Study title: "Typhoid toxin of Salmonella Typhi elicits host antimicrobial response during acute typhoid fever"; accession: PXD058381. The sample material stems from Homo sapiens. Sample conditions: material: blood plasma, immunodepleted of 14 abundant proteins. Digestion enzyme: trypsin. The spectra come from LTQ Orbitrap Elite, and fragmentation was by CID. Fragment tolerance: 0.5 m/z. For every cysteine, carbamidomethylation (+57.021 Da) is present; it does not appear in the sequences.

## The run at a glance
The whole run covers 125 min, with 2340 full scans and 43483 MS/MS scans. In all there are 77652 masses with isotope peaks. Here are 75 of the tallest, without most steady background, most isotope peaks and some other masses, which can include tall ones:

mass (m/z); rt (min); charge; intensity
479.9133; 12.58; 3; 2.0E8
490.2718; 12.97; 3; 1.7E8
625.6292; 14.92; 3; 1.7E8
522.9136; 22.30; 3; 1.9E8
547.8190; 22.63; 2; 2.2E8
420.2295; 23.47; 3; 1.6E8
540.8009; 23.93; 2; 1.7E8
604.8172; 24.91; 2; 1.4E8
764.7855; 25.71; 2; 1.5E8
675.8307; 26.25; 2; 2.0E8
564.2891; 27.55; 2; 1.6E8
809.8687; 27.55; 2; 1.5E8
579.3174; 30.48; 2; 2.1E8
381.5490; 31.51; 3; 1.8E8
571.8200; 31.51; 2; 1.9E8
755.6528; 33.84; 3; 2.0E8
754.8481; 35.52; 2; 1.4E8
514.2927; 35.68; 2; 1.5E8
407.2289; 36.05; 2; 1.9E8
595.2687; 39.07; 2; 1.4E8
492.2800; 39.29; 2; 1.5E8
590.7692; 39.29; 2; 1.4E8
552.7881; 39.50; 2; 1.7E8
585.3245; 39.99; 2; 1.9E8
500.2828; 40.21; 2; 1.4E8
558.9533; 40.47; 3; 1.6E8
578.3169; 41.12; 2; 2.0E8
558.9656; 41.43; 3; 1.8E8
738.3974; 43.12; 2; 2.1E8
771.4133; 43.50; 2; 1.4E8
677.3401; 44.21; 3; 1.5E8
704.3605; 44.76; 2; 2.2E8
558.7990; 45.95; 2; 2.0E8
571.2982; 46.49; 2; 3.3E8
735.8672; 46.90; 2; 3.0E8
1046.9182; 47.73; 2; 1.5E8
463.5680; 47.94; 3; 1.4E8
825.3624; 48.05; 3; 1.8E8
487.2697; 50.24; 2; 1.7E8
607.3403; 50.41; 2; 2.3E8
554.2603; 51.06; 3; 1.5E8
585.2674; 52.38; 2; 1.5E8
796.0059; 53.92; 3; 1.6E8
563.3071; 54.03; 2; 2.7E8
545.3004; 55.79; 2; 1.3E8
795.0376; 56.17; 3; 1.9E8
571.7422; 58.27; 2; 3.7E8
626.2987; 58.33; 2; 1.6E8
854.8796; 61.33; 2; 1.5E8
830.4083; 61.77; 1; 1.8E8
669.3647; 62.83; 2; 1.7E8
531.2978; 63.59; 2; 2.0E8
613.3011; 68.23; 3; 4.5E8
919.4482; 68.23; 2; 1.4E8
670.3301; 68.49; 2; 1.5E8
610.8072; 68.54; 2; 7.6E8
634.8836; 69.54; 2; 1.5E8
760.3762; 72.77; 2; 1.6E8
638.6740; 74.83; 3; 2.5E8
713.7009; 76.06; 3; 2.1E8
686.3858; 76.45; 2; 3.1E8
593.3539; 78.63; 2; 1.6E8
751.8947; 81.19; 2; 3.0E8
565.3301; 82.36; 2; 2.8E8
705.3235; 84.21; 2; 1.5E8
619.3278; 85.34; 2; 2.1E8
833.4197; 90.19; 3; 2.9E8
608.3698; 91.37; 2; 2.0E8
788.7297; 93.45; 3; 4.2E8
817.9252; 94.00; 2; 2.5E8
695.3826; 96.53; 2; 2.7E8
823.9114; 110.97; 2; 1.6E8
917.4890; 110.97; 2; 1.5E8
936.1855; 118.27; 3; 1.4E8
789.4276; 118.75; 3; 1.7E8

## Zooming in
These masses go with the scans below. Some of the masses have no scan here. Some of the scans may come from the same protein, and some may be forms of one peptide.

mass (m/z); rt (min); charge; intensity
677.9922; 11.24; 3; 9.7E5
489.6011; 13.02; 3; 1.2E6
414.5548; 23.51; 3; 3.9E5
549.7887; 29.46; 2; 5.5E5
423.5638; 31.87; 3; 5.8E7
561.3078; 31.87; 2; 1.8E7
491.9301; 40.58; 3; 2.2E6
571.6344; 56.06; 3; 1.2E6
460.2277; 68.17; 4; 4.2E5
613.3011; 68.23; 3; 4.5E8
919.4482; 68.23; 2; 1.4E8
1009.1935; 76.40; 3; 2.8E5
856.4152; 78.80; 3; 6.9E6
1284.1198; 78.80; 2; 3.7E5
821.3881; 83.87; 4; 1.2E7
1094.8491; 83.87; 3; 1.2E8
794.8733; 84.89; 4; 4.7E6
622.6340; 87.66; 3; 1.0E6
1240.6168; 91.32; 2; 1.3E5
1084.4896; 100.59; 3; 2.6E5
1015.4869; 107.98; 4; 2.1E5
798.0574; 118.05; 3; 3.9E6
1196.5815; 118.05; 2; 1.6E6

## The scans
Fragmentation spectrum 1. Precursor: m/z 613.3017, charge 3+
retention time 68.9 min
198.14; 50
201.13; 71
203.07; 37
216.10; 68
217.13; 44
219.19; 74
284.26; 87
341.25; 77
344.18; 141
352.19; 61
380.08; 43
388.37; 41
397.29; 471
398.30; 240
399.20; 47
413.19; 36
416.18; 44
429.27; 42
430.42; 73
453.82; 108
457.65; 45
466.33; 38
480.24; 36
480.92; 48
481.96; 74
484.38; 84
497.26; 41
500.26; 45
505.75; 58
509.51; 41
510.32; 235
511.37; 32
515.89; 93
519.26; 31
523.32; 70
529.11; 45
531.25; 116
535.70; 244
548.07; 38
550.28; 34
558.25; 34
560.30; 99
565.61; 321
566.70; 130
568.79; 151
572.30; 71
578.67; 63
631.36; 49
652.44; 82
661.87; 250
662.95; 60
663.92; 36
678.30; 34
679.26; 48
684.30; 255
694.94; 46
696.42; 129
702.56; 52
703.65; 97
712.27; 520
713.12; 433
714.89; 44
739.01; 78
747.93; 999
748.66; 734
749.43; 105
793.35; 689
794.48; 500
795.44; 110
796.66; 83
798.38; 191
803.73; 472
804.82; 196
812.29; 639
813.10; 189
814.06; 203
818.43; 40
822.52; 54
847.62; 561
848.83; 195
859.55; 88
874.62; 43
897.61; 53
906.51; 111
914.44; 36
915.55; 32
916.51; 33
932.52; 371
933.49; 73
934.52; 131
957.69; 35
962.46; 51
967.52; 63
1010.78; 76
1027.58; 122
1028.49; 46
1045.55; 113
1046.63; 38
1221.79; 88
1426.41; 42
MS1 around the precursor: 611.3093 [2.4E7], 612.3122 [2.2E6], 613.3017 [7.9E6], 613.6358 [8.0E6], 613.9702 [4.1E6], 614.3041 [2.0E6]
Ions assigned:
- y(3), 413.19
- y(4), 510.32
- y(5), 696.42
- y(6), 793.35
- y(7), 906.51
- y(7)^2+, 453.82
- y(9)^2+, 568.79
- y(10)^2+, 661.87
- y(11)^2+, 712.27
- y(12)^2+, 747.93
- y(13)^2+, 812.29
- y(14)^2+, 847.62
- y(14)^3+, 565.61
- b(3), 216.10
- b(4), 344.18
- b(9), 932.52
- b(10), 1045.55
- b(10)^2+, 523.32
- y(5)-H2O, 678.30
- b(7)-H2O, 684.30
- b(9)-H2O, 914.44
- b(10)-H2O, 1027.58
- y(6)^2+ or b(5)-H2O, 397.29
- y(4) M+1, 511.37
- b(9) M+1, 933.49
- b(10)-H2O M+1, 1028.49
- b(10) M+1, 1046.63
What it could be:
1. SGAQATWTELPWPHEK (almost certain, 99%)

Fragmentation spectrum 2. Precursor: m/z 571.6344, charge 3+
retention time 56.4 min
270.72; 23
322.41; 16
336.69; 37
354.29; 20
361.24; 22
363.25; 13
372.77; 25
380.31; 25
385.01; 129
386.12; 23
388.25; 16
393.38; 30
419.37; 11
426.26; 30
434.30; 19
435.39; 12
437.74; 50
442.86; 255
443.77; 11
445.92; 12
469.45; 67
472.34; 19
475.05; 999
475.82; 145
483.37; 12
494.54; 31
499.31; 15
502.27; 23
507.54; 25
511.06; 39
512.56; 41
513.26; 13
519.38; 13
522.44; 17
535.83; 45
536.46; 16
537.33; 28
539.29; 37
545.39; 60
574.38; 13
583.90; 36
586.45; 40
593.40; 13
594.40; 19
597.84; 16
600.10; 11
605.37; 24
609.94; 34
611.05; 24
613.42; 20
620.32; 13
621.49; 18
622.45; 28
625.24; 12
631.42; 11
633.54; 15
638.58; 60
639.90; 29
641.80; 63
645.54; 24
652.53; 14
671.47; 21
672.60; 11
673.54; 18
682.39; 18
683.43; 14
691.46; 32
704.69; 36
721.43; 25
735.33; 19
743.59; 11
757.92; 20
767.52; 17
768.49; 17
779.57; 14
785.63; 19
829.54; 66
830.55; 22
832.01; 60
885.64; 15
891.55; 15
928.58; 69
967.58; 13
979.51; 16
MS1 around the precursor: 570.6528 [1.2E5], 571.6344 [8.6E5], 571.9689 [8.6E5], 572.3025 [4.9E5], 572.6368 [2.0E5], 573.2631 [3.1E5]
Ions assigned:
- y(9)^2+, 535.83
- y(12)^3+, 475.05
- b(7), 829.54
- b(8), 928.58
- b(11)^2+, 639.90
- b(12)^2+, 721.43
- y(7)^2+ or y(11)^3+, 442.86
- b(7) M+1, 830.55
What it could be:
1. [Formyl]-FDPVRGEVPPRYPR (highly likely, 85%)

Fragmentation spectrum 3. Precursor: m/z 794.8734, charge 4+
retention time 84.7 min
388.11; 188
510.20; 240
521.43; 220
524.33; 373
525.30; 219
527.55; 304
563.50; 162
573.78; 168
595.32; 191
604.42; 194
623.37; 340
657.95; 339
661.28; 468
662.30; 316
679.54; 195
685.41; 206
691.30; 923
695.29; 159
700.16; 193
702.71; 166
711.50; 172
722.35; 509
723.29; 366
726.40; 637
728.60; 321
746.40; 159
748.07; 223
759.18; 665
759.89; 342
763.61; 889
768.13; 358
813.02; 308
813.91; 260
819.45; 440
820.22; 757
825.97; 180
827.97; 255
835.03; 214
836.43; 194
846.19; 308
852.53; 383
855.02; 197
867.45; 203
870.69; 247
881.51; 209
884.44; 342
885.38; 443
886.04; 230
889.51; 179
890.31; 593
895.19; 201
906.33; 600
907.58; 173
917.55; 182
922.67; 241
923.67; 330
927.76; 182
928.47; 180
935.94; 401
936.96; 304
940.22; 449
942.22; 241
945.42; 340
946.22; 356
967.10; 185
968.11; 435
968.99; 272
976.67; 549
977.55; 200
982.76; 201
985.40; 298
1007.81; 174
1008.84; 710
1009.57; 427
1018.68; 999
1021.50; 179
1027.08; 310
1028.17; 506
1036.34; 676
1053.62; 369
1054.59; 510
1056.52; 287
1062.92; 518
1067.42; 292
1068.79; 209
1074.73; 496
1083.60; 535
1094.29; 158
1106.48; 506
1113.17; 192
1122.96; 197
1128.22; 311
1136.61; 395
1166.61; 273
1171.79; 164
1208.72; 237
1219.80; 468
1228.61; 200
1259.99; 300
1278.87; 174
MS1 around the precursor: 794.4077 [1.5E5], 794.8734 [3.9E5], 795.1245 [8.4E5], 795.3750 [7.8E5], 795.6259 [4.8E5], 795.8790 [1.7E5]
Ions assigned:
- y(3), 524.33
- y(4), 661.28
- y(6), 819.45
- y(7), 906.33
- y(15)^2+, 884.44
- y(16)^2+, 942.22
- y(17)^2+, 985.40
- y(20)^2+, 1128.22
- y(21)^2+, 1171.79
- y(26)^3+, 968.11
- b(4), 510.20
- b(5), 623.37
- b(6), 722.35
- b(10), 1106.48
- b(11)^2+, 604.42
- b(17)^2+, 895.19
- b(18)^2+, 945.42
- b(19)^2+, 1027.08
- b(20)^2+, 1062.92
- b(17)-H2O^2+, 886.04
What it could be:
1. [Formyl]-CSPHLVLSALTSDNHGATYAFSGTHYWR (more likely than not, 70%)
2. CS[Formyl]PHLVLSALTSDNHGATYAFSGTHYWR (less likely, 10%)

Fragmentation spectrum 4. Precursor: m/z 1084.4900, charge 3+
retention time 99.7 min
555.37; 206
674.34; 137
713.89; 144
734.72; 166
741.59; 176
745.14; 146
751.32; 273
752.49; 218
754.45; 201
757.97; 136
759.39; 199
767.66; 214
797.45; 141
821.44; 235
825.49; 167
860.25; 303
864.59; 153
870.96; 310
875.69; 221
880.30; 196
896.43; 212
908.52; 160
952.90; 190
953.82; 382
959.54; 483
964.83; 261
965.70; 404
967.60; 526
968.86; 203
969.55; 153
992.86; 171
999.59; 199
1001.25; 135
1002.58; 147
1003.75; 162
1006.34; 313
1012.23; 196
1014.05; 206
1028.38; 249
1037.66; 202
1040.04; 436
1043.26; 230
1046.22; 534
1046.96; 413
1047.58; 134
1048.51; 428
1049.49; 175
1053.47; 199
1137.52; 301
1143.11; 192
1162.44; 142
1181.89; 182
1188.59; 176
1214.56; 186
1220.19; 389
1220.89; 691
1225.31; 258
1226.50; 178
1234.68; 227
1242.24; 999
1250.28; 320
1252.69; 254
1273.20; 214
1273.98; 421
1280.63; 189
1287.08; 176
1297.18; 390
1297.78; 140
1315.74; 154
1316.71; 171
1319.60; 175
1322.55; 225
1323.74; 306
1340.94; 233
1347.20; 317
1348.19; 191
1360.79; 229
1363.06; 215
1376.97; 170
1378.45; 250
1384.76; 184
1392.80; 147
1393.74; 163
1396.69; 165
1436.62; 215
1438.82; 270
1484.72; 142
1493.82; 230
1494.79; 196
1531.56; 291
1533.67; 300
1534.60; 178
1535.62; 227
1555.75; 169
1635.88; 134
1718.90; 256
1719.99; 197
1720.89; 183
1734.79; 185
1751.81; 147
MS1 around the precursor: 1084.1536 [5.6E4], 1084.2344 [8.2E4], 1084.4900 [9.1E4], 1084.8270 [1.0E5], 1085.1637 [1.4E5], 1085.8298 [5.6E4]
Ions assigned:
- y(6), 825.49
- y(7), 896.43
- y(8), 967.60
- y(11), 1252.69
- y(13), 1436.62
- y(14), 1493.82
- y(16), 1718.90
- y(16)^2+, 860.25
- y(17)^2+, 968.86
- y(22)^2+, 1242.24
- y(27)^3+, 1046.22
- b(11), 1315.74
- b(12), 1533.67
- b(15)^2+, 908.52
- b(20)^2+, 1143.11
- b(6)-H2O, 751.32
- b(14)-H2O^2+, 870.96
- y(14) M+1, 1494.79
- b(12) M+1, 1534.60
- y(16) M+1, 1719.99
What it could be:
1. DGWHSWPIAHQW[Dioxidation]PQGPSAVDAAFSWEEK (less likely, 25%)

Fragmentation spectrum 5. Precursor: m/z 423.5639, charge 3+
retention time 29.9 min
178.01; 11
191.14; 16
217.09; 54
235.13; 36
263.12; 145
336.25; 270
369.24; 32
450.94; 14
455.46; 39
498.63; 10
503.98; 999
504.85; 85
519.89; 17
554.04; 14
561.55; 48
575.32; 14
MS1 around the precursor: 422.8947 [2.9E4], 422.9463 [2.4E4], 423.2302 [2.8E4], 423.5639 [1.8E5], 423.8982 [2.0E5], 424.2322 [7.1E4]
Ions assigned:
- y(3), 369.24
- y(8)^2+, 455.46
- y(9)^2+, 503.98
- y(9)^3+, 336.25
- y(10)^2+, 561.55
- b(2), 263.12
- a(2), 235.13
What it could be:
1. FDPVRGEVPPR (almost certain, 99%)

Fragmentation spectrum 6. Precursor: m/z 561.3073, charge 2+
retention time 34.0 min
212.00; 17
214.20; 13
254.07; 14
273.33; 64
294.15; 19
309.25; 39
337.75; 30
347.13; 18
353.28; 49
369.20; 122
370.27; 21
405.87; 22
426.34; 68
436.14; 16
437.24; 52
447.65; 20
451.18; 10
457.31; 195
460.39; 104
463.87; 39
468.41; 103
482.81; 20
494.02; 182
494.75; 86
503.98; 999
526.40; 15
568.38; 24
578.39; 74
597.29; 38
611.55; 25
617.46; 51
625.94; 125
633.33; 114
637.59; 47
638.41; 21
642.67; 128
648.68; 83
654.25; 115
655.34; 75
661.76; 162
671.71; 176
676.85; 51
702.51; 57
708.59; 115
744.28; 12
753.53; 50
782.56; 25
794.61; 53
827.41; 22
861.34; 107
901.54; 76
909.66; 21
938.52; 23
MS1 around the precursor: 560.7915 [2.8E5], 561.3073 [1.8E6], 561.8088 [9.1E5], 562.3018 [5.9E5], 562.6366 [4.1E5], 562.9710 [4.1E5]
Ions assigned:
- y(3), 369.20
- y(5), 597.29
- y(7)^2+, 405.87
- y(8), 909.66
- y(9)^2+, 503.98
- b(7), 753.53
- y(9)-H2O^2+, 494.75
- b(3)-H2O, 294.15
- y(4) or b(4), 468.41
- y(6) or b(6), 654.25
- y(3) M+1, 370.27
What it could be:
1. DPVRGEVPPR (almost certain, 99%)

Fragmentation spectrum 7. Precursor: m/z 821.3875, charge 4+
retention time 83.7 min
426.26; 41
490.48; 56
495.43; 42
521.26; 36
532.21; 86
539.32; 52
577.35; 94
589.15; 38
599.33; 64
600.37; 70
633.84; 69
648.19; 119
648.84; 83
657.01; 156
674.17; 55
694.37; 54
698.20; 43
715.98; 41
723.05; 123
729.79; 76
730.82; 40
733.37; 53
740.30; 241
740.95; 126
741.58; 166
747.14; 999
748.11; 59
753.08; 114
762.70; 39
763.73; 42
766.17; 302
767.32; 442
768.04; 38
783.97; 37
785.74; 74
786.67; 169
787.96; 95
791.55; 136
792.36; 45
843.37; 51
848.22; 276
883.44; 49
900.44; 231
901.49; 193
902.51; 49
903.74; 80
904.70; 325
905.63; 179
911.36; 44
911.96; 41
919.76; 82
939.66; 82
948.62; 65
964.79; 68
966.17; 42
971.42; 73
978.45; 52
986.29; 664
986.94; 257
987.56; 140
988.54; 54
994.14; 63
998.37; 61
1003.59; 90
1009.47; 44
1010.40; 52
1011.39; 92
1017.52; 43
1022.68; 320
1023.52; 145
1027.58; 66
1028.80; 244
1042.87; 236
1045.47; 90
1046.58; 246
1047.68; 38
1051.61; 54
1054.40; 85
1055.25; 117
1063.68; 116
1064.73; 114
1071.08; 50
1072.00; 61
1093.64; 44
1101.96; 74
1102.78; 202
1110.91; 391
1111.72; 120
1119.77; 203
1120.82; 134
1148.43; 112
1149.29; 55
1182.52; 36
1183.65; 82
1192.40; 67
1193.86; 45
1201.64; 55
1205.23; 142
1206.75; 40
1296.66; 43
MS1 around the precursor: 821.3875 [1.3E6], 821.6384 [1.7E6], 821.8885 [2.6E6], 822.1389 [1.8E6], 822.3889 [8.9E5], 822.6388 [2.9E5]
Ions assigned:
- y(5), 577.35
- y(6), 740.30
- y(7), 900.44
- y(8), 1063.68
- y(8)^2+, 532.21
- y(12)^2+, 723.05
- y(13)^2+, 791.55
- y(15)^2+, 904.70
- y(16)^2+, 986.29
- y(17)^2+, 1042.87
- y(18)^2+, 1071.08
- y(19)^2+, 1119.77
- y(19)^3+, 747.14
- y(20)^2+, 1148.43
- y(20)^3+, 766.17
- y(21)^2+, 1205.23
- b(19)^2+, 948.62
- b(21)^2+, 1054.40
- b(22)^2+, 1110.91
- b(13)-NH3, 1182.52
- b(19)-H2O^2+, 939.66
What it could be:
1. SLGPNSCSANGPGLYLIHGPNLYCYSDVEK (almost certain, 99%)

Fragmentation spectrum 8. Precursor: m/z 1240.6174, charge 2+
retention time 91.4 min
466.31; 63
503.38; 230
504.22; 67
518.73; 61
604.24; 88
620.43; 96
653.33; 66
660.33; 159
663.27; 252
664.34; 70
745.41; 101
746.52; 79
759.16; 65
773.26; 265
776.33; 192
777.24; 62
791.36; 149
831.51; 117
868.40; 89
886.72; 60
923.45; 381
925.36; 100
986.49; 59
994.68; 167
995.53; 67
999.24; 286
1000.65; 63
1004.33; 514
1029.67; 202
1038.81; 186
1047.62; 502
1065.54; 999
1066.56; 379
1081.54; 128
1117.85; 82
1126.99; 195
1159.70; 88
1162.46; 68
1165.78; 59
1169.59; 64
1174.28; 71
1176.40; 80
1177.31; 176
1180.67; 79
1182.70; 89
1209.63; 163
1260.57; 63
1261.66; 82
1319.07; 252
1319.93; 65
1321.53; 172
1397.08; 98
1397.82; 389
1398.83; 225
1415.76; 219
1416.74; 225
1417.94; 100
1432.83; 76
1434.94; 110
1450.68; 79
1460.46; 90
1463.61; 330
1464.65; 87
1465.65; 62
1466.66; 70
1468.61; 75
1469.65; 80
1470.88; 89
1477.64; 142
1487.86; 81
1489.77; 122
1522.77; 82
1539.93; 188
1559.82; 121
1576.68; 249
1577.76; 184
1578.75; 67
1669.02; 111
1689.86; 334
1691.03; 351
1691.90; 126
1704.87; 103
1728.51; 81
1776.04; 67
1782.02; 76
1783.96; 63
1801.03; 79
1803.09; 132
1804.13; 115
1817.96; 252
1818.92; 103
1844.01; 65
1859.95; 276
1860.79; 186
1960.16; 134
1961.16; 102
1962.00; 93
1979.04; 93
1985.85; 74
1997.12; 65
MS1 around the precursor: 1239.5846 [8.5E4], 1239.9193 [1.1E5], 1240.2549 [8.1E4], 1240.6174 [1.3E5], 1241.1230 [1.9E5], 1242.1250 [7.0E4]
Ions assigned:
- y(5), 503.38
- y(6), 663.27
- y(7), 776.33
- y(8), 923.45
- y(10), 1065.54
- y(11), 1162.46
- y(12), 1261.66
- y(14), 1463.61
- y(15), 1576.68
- y(16), 1689.86
- y(18), 1859.95
- y(19), 1997.12
- y(19)^2+, 999.24
- y(20)^2+, 1047.62
- y(23)^2+, 1176.40
- b(8), 791.36
- b(14), 1415.76
- b(17), 1704.87
- b(18), 1817.96
- y(19)-H2O, 1979.04
- b(5)-H2O, 466.31
- b(7)-H2O, 660.33
- b(14)-H2O, 1397.82
- b(15)-H2O, 1468.61
- y(5) M+1, 504.22
- y(6) M+1, 664.34
- y(7) M+1, 777.24
- y(10) M+1, 1066.56
- b(14)-H2O M+1, 1398.83
- b(14) M+1, 1416.74
- y(14) M+1, 1464.65
- y(15) M+1, 1577.76
- y(16) M+1, 1691.03
- b(18) M+1, 1818.92
- y(18) M+1, 1860.79
What it could be:
1. EVGTPHGIILDSVD[Dehydrated]AAFICPGSSR (about even, 40%)
2. EVGTPHGIILD[Dehydrated]SVDAAFICPGSSR (less likely, 35%)
3. EVGTPHGIILDS[Dehydrated]VDAAFICPGSSR (less likely, 5%)

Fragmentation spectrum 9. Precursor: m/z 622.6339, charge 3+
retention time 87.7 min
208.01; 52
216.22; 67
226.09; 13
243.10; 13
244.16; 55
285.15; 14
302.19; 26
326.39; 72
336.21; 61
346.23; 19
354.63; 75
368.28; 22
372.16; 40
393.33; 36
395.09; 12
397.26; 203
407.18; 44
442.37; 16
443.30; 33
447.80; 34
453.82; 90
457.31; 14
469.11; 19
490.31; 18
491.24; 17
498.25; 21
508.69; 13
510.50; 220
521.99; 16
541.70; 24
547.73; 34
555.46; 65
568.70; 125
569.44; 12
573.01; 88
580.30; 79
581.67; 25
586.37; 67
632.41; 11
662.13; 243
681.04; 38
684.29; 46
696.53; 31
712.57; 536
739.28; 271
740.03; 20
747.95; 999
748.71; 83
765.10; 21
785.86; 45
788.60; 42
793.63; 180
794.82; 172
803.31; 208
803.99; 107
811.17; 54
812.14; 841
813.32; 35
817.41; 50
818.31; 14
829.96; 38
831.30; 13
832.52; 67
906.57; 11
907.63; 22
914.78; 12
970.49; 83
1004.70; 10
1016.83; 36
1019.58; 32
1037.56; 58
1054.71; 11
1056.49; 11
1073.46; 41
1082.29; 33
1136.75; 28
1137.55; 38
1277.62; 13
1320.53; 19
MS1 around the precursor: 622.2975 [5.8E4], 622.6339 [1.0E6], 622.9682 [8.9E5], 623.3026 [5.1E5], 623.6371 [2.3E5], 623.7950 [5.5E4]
Relative to scan 1, the neutral mass is about 28.00 Da heavier. Shared peaks include that scan's y(5), y(6), y(7)^2+, y(9)^2+, y(10)^2+, y(11)^2+, y(12)^2+ and y(13)^2+. Moved by the same mass: that scan's b(3) to 244.16, b(4) to 372.16, b(10) to 1073.46.
Ions assigned:
- y(4), 510.50
- y(5), 696.53
- y(6), 793.63
- y(6)^2+, 397.26
- y(7)^2+, 453.82
- y(9), 1136.75
- y(9)^2+, 568.70
- y(10)^2+, 662.13
- y(11)^2+, 712.57
- y(12)^2+, 747.95
- y(13)^2+, 812.14
- b(3), 244.16
- b(4), 372.16
- b(5), 443.30
- b(10), 1073.46
- b(8)-H2O^2+, 407.18
- a(3), 216.22
- y(12)-H2O^2+ or y(12)-NH3^2+, 739.28
What it could be:
1. [Formyl]-SGAQATWTELPWPHEK (more likely than not, 80%)
2. S[Formyl]GAQATWTELPWPHEK (less likely, 5%)

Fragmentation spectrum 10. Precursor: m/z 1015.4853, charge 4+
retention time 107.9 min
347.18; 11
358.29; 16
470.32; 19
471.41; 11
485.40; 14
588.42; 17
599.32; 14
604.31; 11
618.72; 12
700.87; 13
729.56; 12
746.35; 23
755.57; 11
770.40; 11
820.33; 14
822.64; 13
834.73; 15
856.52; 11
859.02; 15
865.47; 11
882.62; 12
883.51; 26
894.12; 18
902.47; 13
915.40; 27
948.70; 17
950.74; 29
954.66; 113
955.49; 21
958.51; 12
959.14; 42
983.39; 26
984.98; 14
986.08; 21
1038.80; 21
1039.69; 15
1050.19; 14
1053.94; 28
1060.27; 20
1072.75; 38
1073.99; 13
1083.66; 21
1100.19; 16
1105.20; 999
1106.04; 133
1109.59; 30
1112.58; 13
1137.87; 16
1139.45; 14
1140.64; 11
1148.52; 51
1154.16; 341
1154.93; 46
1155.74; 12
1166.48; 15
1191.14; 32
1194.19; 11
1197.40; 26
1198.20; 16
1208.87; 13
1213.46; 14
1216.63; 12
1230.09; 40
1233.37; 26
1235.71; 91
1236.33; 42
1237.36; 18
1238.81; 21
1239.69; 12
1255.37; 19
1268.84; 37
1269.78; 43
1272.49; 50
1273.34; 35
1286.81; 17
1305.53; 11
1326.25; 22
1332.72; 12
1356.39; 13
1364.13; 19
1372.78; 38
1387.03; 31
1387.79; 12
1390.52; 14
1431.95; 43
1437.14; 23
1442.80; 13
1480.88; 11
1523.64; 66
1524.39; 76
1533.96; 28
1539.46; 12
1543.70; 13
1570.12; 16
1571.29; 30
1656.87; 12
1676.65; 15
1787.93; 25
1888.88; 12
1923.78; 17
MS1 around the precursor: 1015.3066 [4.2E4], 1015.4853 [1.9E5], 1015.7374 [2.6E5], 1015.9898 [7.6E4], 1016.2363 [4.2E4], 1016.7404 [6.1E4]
Ions assigned:
- y(25)^2+, 1431.95
- y(25)^3+, 954.66
- y(27)^2+, 1523.64
- y(30)^3+, 1105.20
- y(31)^3+, 1154.16
- y(33)^3+, 1235.71
- b(6), 746.35
- y(28)-H2O^2+, 1571.29
- b(26)-H2O^2+, 1437.14
What it could be:
1. LLQDEFPGIPSPLDAAVECHRGECQAEGVLFFQ[Deamidated]GDR (more likely than not, 75%)
2. LLQDEFPGIPSPLDAAVECHRGECQ[Deamidated]AEGVLFFQGDR (less likely, 5%)

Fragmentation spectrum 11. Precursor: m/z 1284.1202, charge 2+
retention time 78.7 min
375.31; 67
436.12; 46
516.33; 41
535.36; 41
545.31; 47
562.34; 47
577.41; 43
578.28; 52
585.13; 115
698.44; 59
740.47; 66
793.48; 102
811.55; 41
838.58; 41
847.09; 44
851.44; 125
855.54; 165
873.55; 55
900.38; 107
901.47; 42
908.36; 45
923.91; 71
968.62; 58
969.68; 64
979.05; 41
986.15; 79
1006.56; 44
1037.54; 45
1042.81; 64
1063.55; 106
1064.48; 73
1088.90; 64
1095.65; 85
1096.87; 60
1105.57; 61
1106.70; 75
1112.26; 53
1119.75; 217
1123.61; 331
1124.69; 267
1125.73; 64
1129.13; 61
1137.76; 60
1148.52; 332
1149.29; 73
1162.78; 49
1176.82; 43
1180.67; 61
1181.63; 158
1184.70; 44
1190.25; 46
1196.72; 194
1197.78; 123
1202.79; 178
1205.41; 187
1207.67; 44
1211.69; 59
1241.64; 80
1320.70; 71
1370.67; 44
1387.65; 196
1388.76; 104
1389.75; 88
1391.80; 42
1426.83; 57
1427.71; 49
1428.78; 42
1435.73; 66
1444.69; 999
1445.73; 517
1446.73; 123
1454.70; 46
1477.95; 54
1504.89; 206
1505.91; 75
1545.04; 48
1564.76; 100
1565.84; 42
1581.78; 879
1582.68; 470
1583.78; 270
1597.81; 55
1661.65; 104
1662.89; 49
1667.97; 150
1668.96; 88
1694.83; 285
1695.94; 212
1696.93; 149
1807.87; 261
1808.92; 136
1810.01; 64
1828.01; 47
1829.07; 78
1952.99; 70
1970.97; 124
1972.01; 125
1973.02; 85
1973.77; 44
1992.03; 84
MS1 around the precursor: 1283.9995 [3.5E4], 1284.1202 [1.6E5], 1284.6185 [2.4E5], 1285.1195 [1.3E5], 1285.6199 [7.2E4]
Compared with scan 7, this peptide measures about 715.30 Da lighter. Shared peaks include that scan's y(5), y(6), y(7), y(8), y(16)^2+, y(19)^2+, y(20)^2+ and y(21)^2+.
Ions assigned:
- y(3), 375.31
- y(5), 577.41
- y(6), 740.47
- y(7), 900.38
- y(8), 1063.55
- y(11), 1387.65
- y(12), 1444.69
- y(13), 1581.78
- y(14), 1694.83
- y(15), 1807.87
- y(16), 1970.97
- y(16)^2+, 986.15
- y(19)^2+, 1119.75
- y(20)^2+, 1148.52
- y(21)^2+, 1205.41
- b(9), 873.55
- b(11), 1123.61
- b(12), 1180.67
- b(14), 1391.80
- b(15), 1504.89
- b(16), 1667.97
- b(17), 1828.01
- y(11)-NH3, 1370.67
- y(13)-NH3, 1564.76
- y(16)-H2O, 1952.99
- b(9)-H2O, 855.54
- b(10)-H2O, 968.62
- b(10)-NH3, 969.68
- b(11)-H2O, 1105.57
- b(11)-NH3, 1106.70
- b(12)-H2O, 1162.78
- a(11), 1095.65
- y(7) M+1, 901.47
- y(8) M+1, 1064.48
- b(11) M+1, 1124.69
- y(11) M+1, 1388.76
- y(12) M+1, 1445.73
- b(15) M+1, 1505.91
- y(13)-NH3 M+1, 1565.84
- y(13) M+1, 1582.68
- b(16) M+1, 1668.96
- y(14) M+1, 1695.94
- y(15) M+1, 1808.92
- y(16) M+1, 1972.01
What it could be:
1. SANGPGLYLIHGPNLYCYSDVEK (almost certain, 99%)

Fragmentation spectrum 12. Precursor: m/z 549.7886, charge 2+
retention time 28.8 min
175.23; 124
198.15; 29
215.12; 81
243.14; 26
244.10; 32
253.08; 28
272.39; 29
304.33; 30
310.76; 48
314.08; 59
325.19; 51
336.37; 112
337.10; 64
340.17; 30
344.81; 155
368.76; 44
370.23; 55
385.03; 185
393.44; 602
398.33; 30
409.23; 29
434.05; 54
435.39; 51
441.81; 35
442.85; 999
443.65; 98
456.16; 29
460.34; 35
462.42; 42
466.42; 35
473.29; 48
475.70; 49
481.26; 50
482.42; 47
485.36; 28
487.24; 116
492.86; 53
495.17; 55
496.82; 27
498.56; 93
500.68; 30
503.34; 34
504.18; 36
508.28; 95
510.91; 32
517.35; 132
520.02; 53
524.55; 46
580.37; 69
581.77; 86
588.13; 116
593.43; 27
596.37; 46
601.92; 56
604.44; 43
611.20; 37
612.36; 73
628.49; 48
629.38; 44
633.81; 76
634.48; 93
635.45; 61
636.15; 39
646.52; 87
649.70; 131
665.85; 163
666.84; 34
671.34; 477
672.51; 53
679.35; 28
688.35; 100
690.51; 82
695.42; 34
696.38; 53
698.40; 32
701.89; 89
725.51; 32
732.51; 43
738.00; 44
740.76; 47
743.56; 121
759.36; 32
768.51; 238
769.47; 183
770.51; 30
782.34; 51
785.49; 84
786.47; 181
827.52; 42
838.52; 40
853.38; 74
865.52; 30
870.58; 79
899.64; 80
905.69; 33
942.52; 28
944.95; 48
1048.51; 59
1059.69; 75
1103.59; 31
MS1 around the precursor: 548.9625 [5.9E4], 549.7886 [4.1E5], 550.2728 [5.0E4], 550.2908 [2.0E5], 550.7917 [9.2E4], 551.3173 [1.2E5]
Ions assigned:
- y(1), 175.23
- y(3), 435.39
- y(5), 688.35
- y(5)^2+, 344.81
- y(6), 785.49
- y(6)^2+, 393.44
- y(7)^2+, 442.85
- b(2), 215.12
- b(3), 314.08
- b(5), 508.28
- b(7), 827.52
- y(5)-NH3, 671.34
- y(6)-NH3, 768.51
- b(6)-H2O, 646.52
- y(5)-NH3 M+1, 672.51
What it could be:
1. [Formyl]-GEVPPRYPR (highly likely, 85%)

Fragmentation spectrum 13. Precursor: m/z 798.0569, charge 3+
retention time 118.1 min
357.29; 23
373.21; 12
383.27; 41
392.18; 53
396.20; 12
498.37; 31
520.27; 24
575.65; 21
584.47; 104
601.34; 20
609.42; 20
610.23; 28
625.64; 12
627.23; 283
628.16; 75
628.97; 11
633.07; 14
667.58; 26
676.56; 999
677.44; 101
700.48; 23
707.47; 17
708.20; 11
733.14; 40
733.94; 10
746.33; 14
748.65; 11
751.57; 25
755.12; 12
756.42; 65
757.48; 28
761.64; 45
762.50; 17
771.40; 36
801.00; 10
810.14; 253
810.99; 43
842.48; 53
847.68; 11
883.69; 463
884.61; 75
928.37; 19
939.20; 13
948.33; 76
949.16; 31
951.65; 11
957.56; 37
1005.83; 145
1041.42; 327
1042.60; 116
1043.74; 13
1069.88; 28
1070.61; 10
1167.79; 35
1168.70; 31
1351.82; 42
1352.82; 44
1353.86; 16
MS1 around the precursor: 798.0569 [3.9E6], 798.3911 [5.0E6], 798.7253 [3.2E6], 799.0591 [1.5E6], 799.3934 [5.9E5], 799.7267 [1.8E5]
Ions assigned:
- y(5), 700.48
- y(6), 771.40
- y(7), 842.48
- y(8), 957.56
- y(10), 1167.79
- y(10)^2+, 584.47
- y(12), 1351.82
- y(12)^2+, 676.56
- y(13)^2+, 733.14
- y(14)^2+, 761.64
- y(15)^2+, 810.14
- y(16)^2+, 883.69
- y(17)^2+, 948.33
- y(18)^2+, 1005.83
- y(19)^2+, 1069.88
- b(3), 383.27
- b(4), 498.37
- b(5), 627.23
- b(5)-H2O, 609.42
- b(6)-H2O, 756.42
- b(19)^2+ or b(9), 1041.42
- y(10) M+1, 1168.70
- y(12) M+1, 1352.82
What it could be:
1. [Formyl]-LLQDEFPGIPSPLDAAVECHR (highly likely, 85%)

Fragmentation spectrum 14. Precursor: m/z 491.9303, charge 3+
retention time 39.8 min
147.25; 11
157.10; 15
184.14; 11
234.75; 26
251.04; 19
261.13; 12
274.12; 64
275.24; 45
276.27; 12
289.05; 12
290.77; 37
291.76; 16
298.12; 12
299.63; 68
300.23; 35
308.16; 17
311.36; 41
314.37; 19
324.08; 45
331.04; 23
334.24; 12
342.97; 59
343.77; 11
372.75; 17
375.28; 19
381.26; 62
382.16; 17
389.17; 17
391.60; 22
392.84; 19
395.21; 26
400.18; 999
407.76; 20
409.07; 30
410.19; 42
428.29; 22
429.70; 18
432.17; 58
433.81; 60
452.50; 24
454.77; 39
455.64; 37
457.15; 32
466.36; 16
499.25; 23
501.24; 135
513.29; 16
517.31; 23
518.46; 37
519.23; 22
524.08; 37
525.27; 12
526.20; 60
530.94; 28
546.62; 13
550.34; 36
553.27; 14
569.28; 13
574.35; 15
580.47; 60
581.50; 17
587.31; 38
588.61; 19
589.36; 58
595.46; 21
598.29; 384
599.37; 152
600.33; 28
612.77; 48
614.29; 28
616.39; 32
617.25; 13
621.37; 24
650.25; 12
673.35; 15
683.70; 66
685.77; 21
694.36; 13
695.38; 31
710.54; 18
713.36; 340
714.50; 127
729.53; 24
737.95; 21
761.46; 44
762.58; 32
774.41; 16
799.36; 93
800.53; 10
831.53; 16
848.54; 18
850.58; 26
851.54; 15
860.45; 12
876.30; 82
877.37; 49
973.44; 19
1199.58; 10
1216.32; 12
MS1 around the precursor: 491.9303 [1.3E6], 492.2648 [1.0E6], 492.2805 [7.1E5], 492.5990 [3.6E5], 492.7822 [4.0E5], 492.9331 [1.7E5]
Ions assigned:
- y(4), 501.24
- y(5), 598.29
- y(6), 761.46
- y(6)^2+, 381.26
- b(4), 428.29
- b(5), 614.29
- b(6), 713.36
- b(7), 876.30
- b(4)-H2O, 410.19
- a(4), 400.18
- y(5) M+1, 599.37
- b(6) M+1, 714.50
- b(7) M+1, 877.37
What it could be:
1. [Formyl]-GDKVWVYPPEKK (more likely than not, 65%)

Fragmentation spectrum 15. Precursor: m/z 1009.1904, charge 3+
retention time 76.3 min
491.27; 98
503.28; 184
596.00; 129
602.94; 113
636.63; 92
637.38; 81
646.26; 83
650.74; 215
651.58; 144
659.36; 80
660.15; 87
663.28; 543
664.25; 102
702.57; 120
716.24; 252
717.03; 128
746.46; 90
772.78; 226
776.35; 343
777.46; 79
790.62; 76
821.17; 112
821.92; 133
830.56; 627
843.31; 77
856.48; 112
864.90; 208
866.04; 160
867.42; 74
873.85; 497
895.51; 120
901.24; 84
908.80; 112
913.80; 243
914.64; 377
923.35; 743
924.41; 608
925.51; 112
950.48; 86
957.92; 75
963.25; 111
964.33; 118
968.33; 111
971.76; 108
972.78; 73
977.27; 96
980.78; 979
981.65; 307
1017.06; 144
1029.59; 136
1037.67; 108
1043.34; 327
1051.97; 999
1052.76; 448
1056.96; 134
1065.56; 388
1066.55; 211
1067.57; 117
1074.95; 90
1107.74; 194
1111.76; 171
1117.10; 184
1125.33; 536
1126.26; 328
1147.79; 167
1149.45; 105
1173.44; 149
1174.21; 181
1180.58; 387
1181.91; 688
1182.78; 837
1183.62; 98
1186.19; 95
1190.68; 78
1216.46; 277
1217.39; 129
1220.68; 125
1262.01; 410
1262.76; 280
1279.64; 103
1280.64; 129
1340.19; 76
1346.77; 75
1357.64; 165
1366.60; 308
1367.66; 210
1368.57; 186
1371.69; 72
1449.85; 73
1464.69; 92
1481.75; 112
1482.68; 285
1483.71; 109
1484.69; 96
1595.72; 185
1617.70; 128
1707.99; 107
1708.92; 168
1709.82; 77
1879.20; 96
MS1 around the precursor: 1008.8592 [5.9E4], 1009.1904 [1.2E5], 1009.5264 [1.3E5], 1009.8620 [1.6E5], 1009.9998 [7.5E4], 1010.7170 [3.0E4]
Ions assigned: no assignments
What it could be: no reliable match

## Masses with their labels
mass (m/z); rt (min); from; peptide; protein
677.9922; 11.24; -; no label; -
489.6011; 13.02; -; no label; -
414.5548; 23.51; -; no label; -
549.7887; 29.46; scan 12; [Formyl]-GEVPPRYPR; HPX
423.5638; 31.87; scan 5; FDPVRGEVPPR; HPX
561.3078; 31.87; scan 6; DPVRGEVPPR; HPX
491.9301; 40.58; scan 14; [Formyl]-GDKVWVYPPEKK (uncertain); HPX, if the peptide is right
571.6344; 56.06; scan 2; [Formyl]-FDPVRGEVPPRYPR; HPX
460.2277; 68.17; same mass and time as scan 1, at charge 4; SGAQATWTELPWPHEK; HPX
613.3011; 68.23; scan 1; SGAQATWTELPWPHEK; HPX
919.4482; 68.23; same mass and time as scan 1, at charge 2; SGAQATWTELPWPHEK; HPX
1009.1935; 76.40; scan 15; no label; -
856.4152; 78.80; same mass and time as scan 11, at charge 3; SANGPGLYLIHGPNLYCYSDVEK; HPX
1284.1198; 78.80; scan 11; SANGPGLYLIHGPNLYCYSDVEK; HPX
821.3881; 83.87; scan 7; SLGPNSCSANGPGLYLIHGPNLYCYSDVEK; HPX
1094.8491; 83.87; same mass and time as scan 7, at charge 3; SLGPNSCSANGPGLYLIHGPNLYCYSDVEK; HPX
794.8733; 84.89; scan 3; [Formyl]-CSPHLVLSALTSDNHGATYAFSGTHYWR (uncertain); HPX, if the peptide is right
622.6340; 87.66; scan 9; [Formyl]-SGAQATWTELPWPHEK (site uncertain); HPX
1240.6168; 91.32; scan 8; EVGTPHGIILDSVD[Dehydrated]AAFICPGSSR (site uncertain); HPX
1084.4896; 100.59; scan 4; DGWHSWPIAHQW[Dioxidation]PQGPSAVDAAFSWEEK (only a guess); HPX, if the peptide is right
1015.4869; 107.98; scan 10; LLQDEFPGIPSPLDAAVECHRGECQAEGVLFFQ[Deamidated]GDR (site uncertain); HPX
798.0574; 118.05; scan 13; [Formyl]-LLQDEFPGIPSPLDAAVECHR; HPX
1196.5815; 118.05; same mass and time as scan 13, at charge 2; [Formyl]-LLQDEFPGIPSPLDAAVECHR; HPX

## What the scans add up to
- Scans 1, 2, 5, 6, 7, 8, 9, 10, 11, 12 and 13: 10 peptides of Hemopexin (HPX, P02790). These scans cover residues 131-166, 209-222, 348-371, 387-402 and 412-441 of its 462 residues. Scans 3, 4 and 14 may belong here too.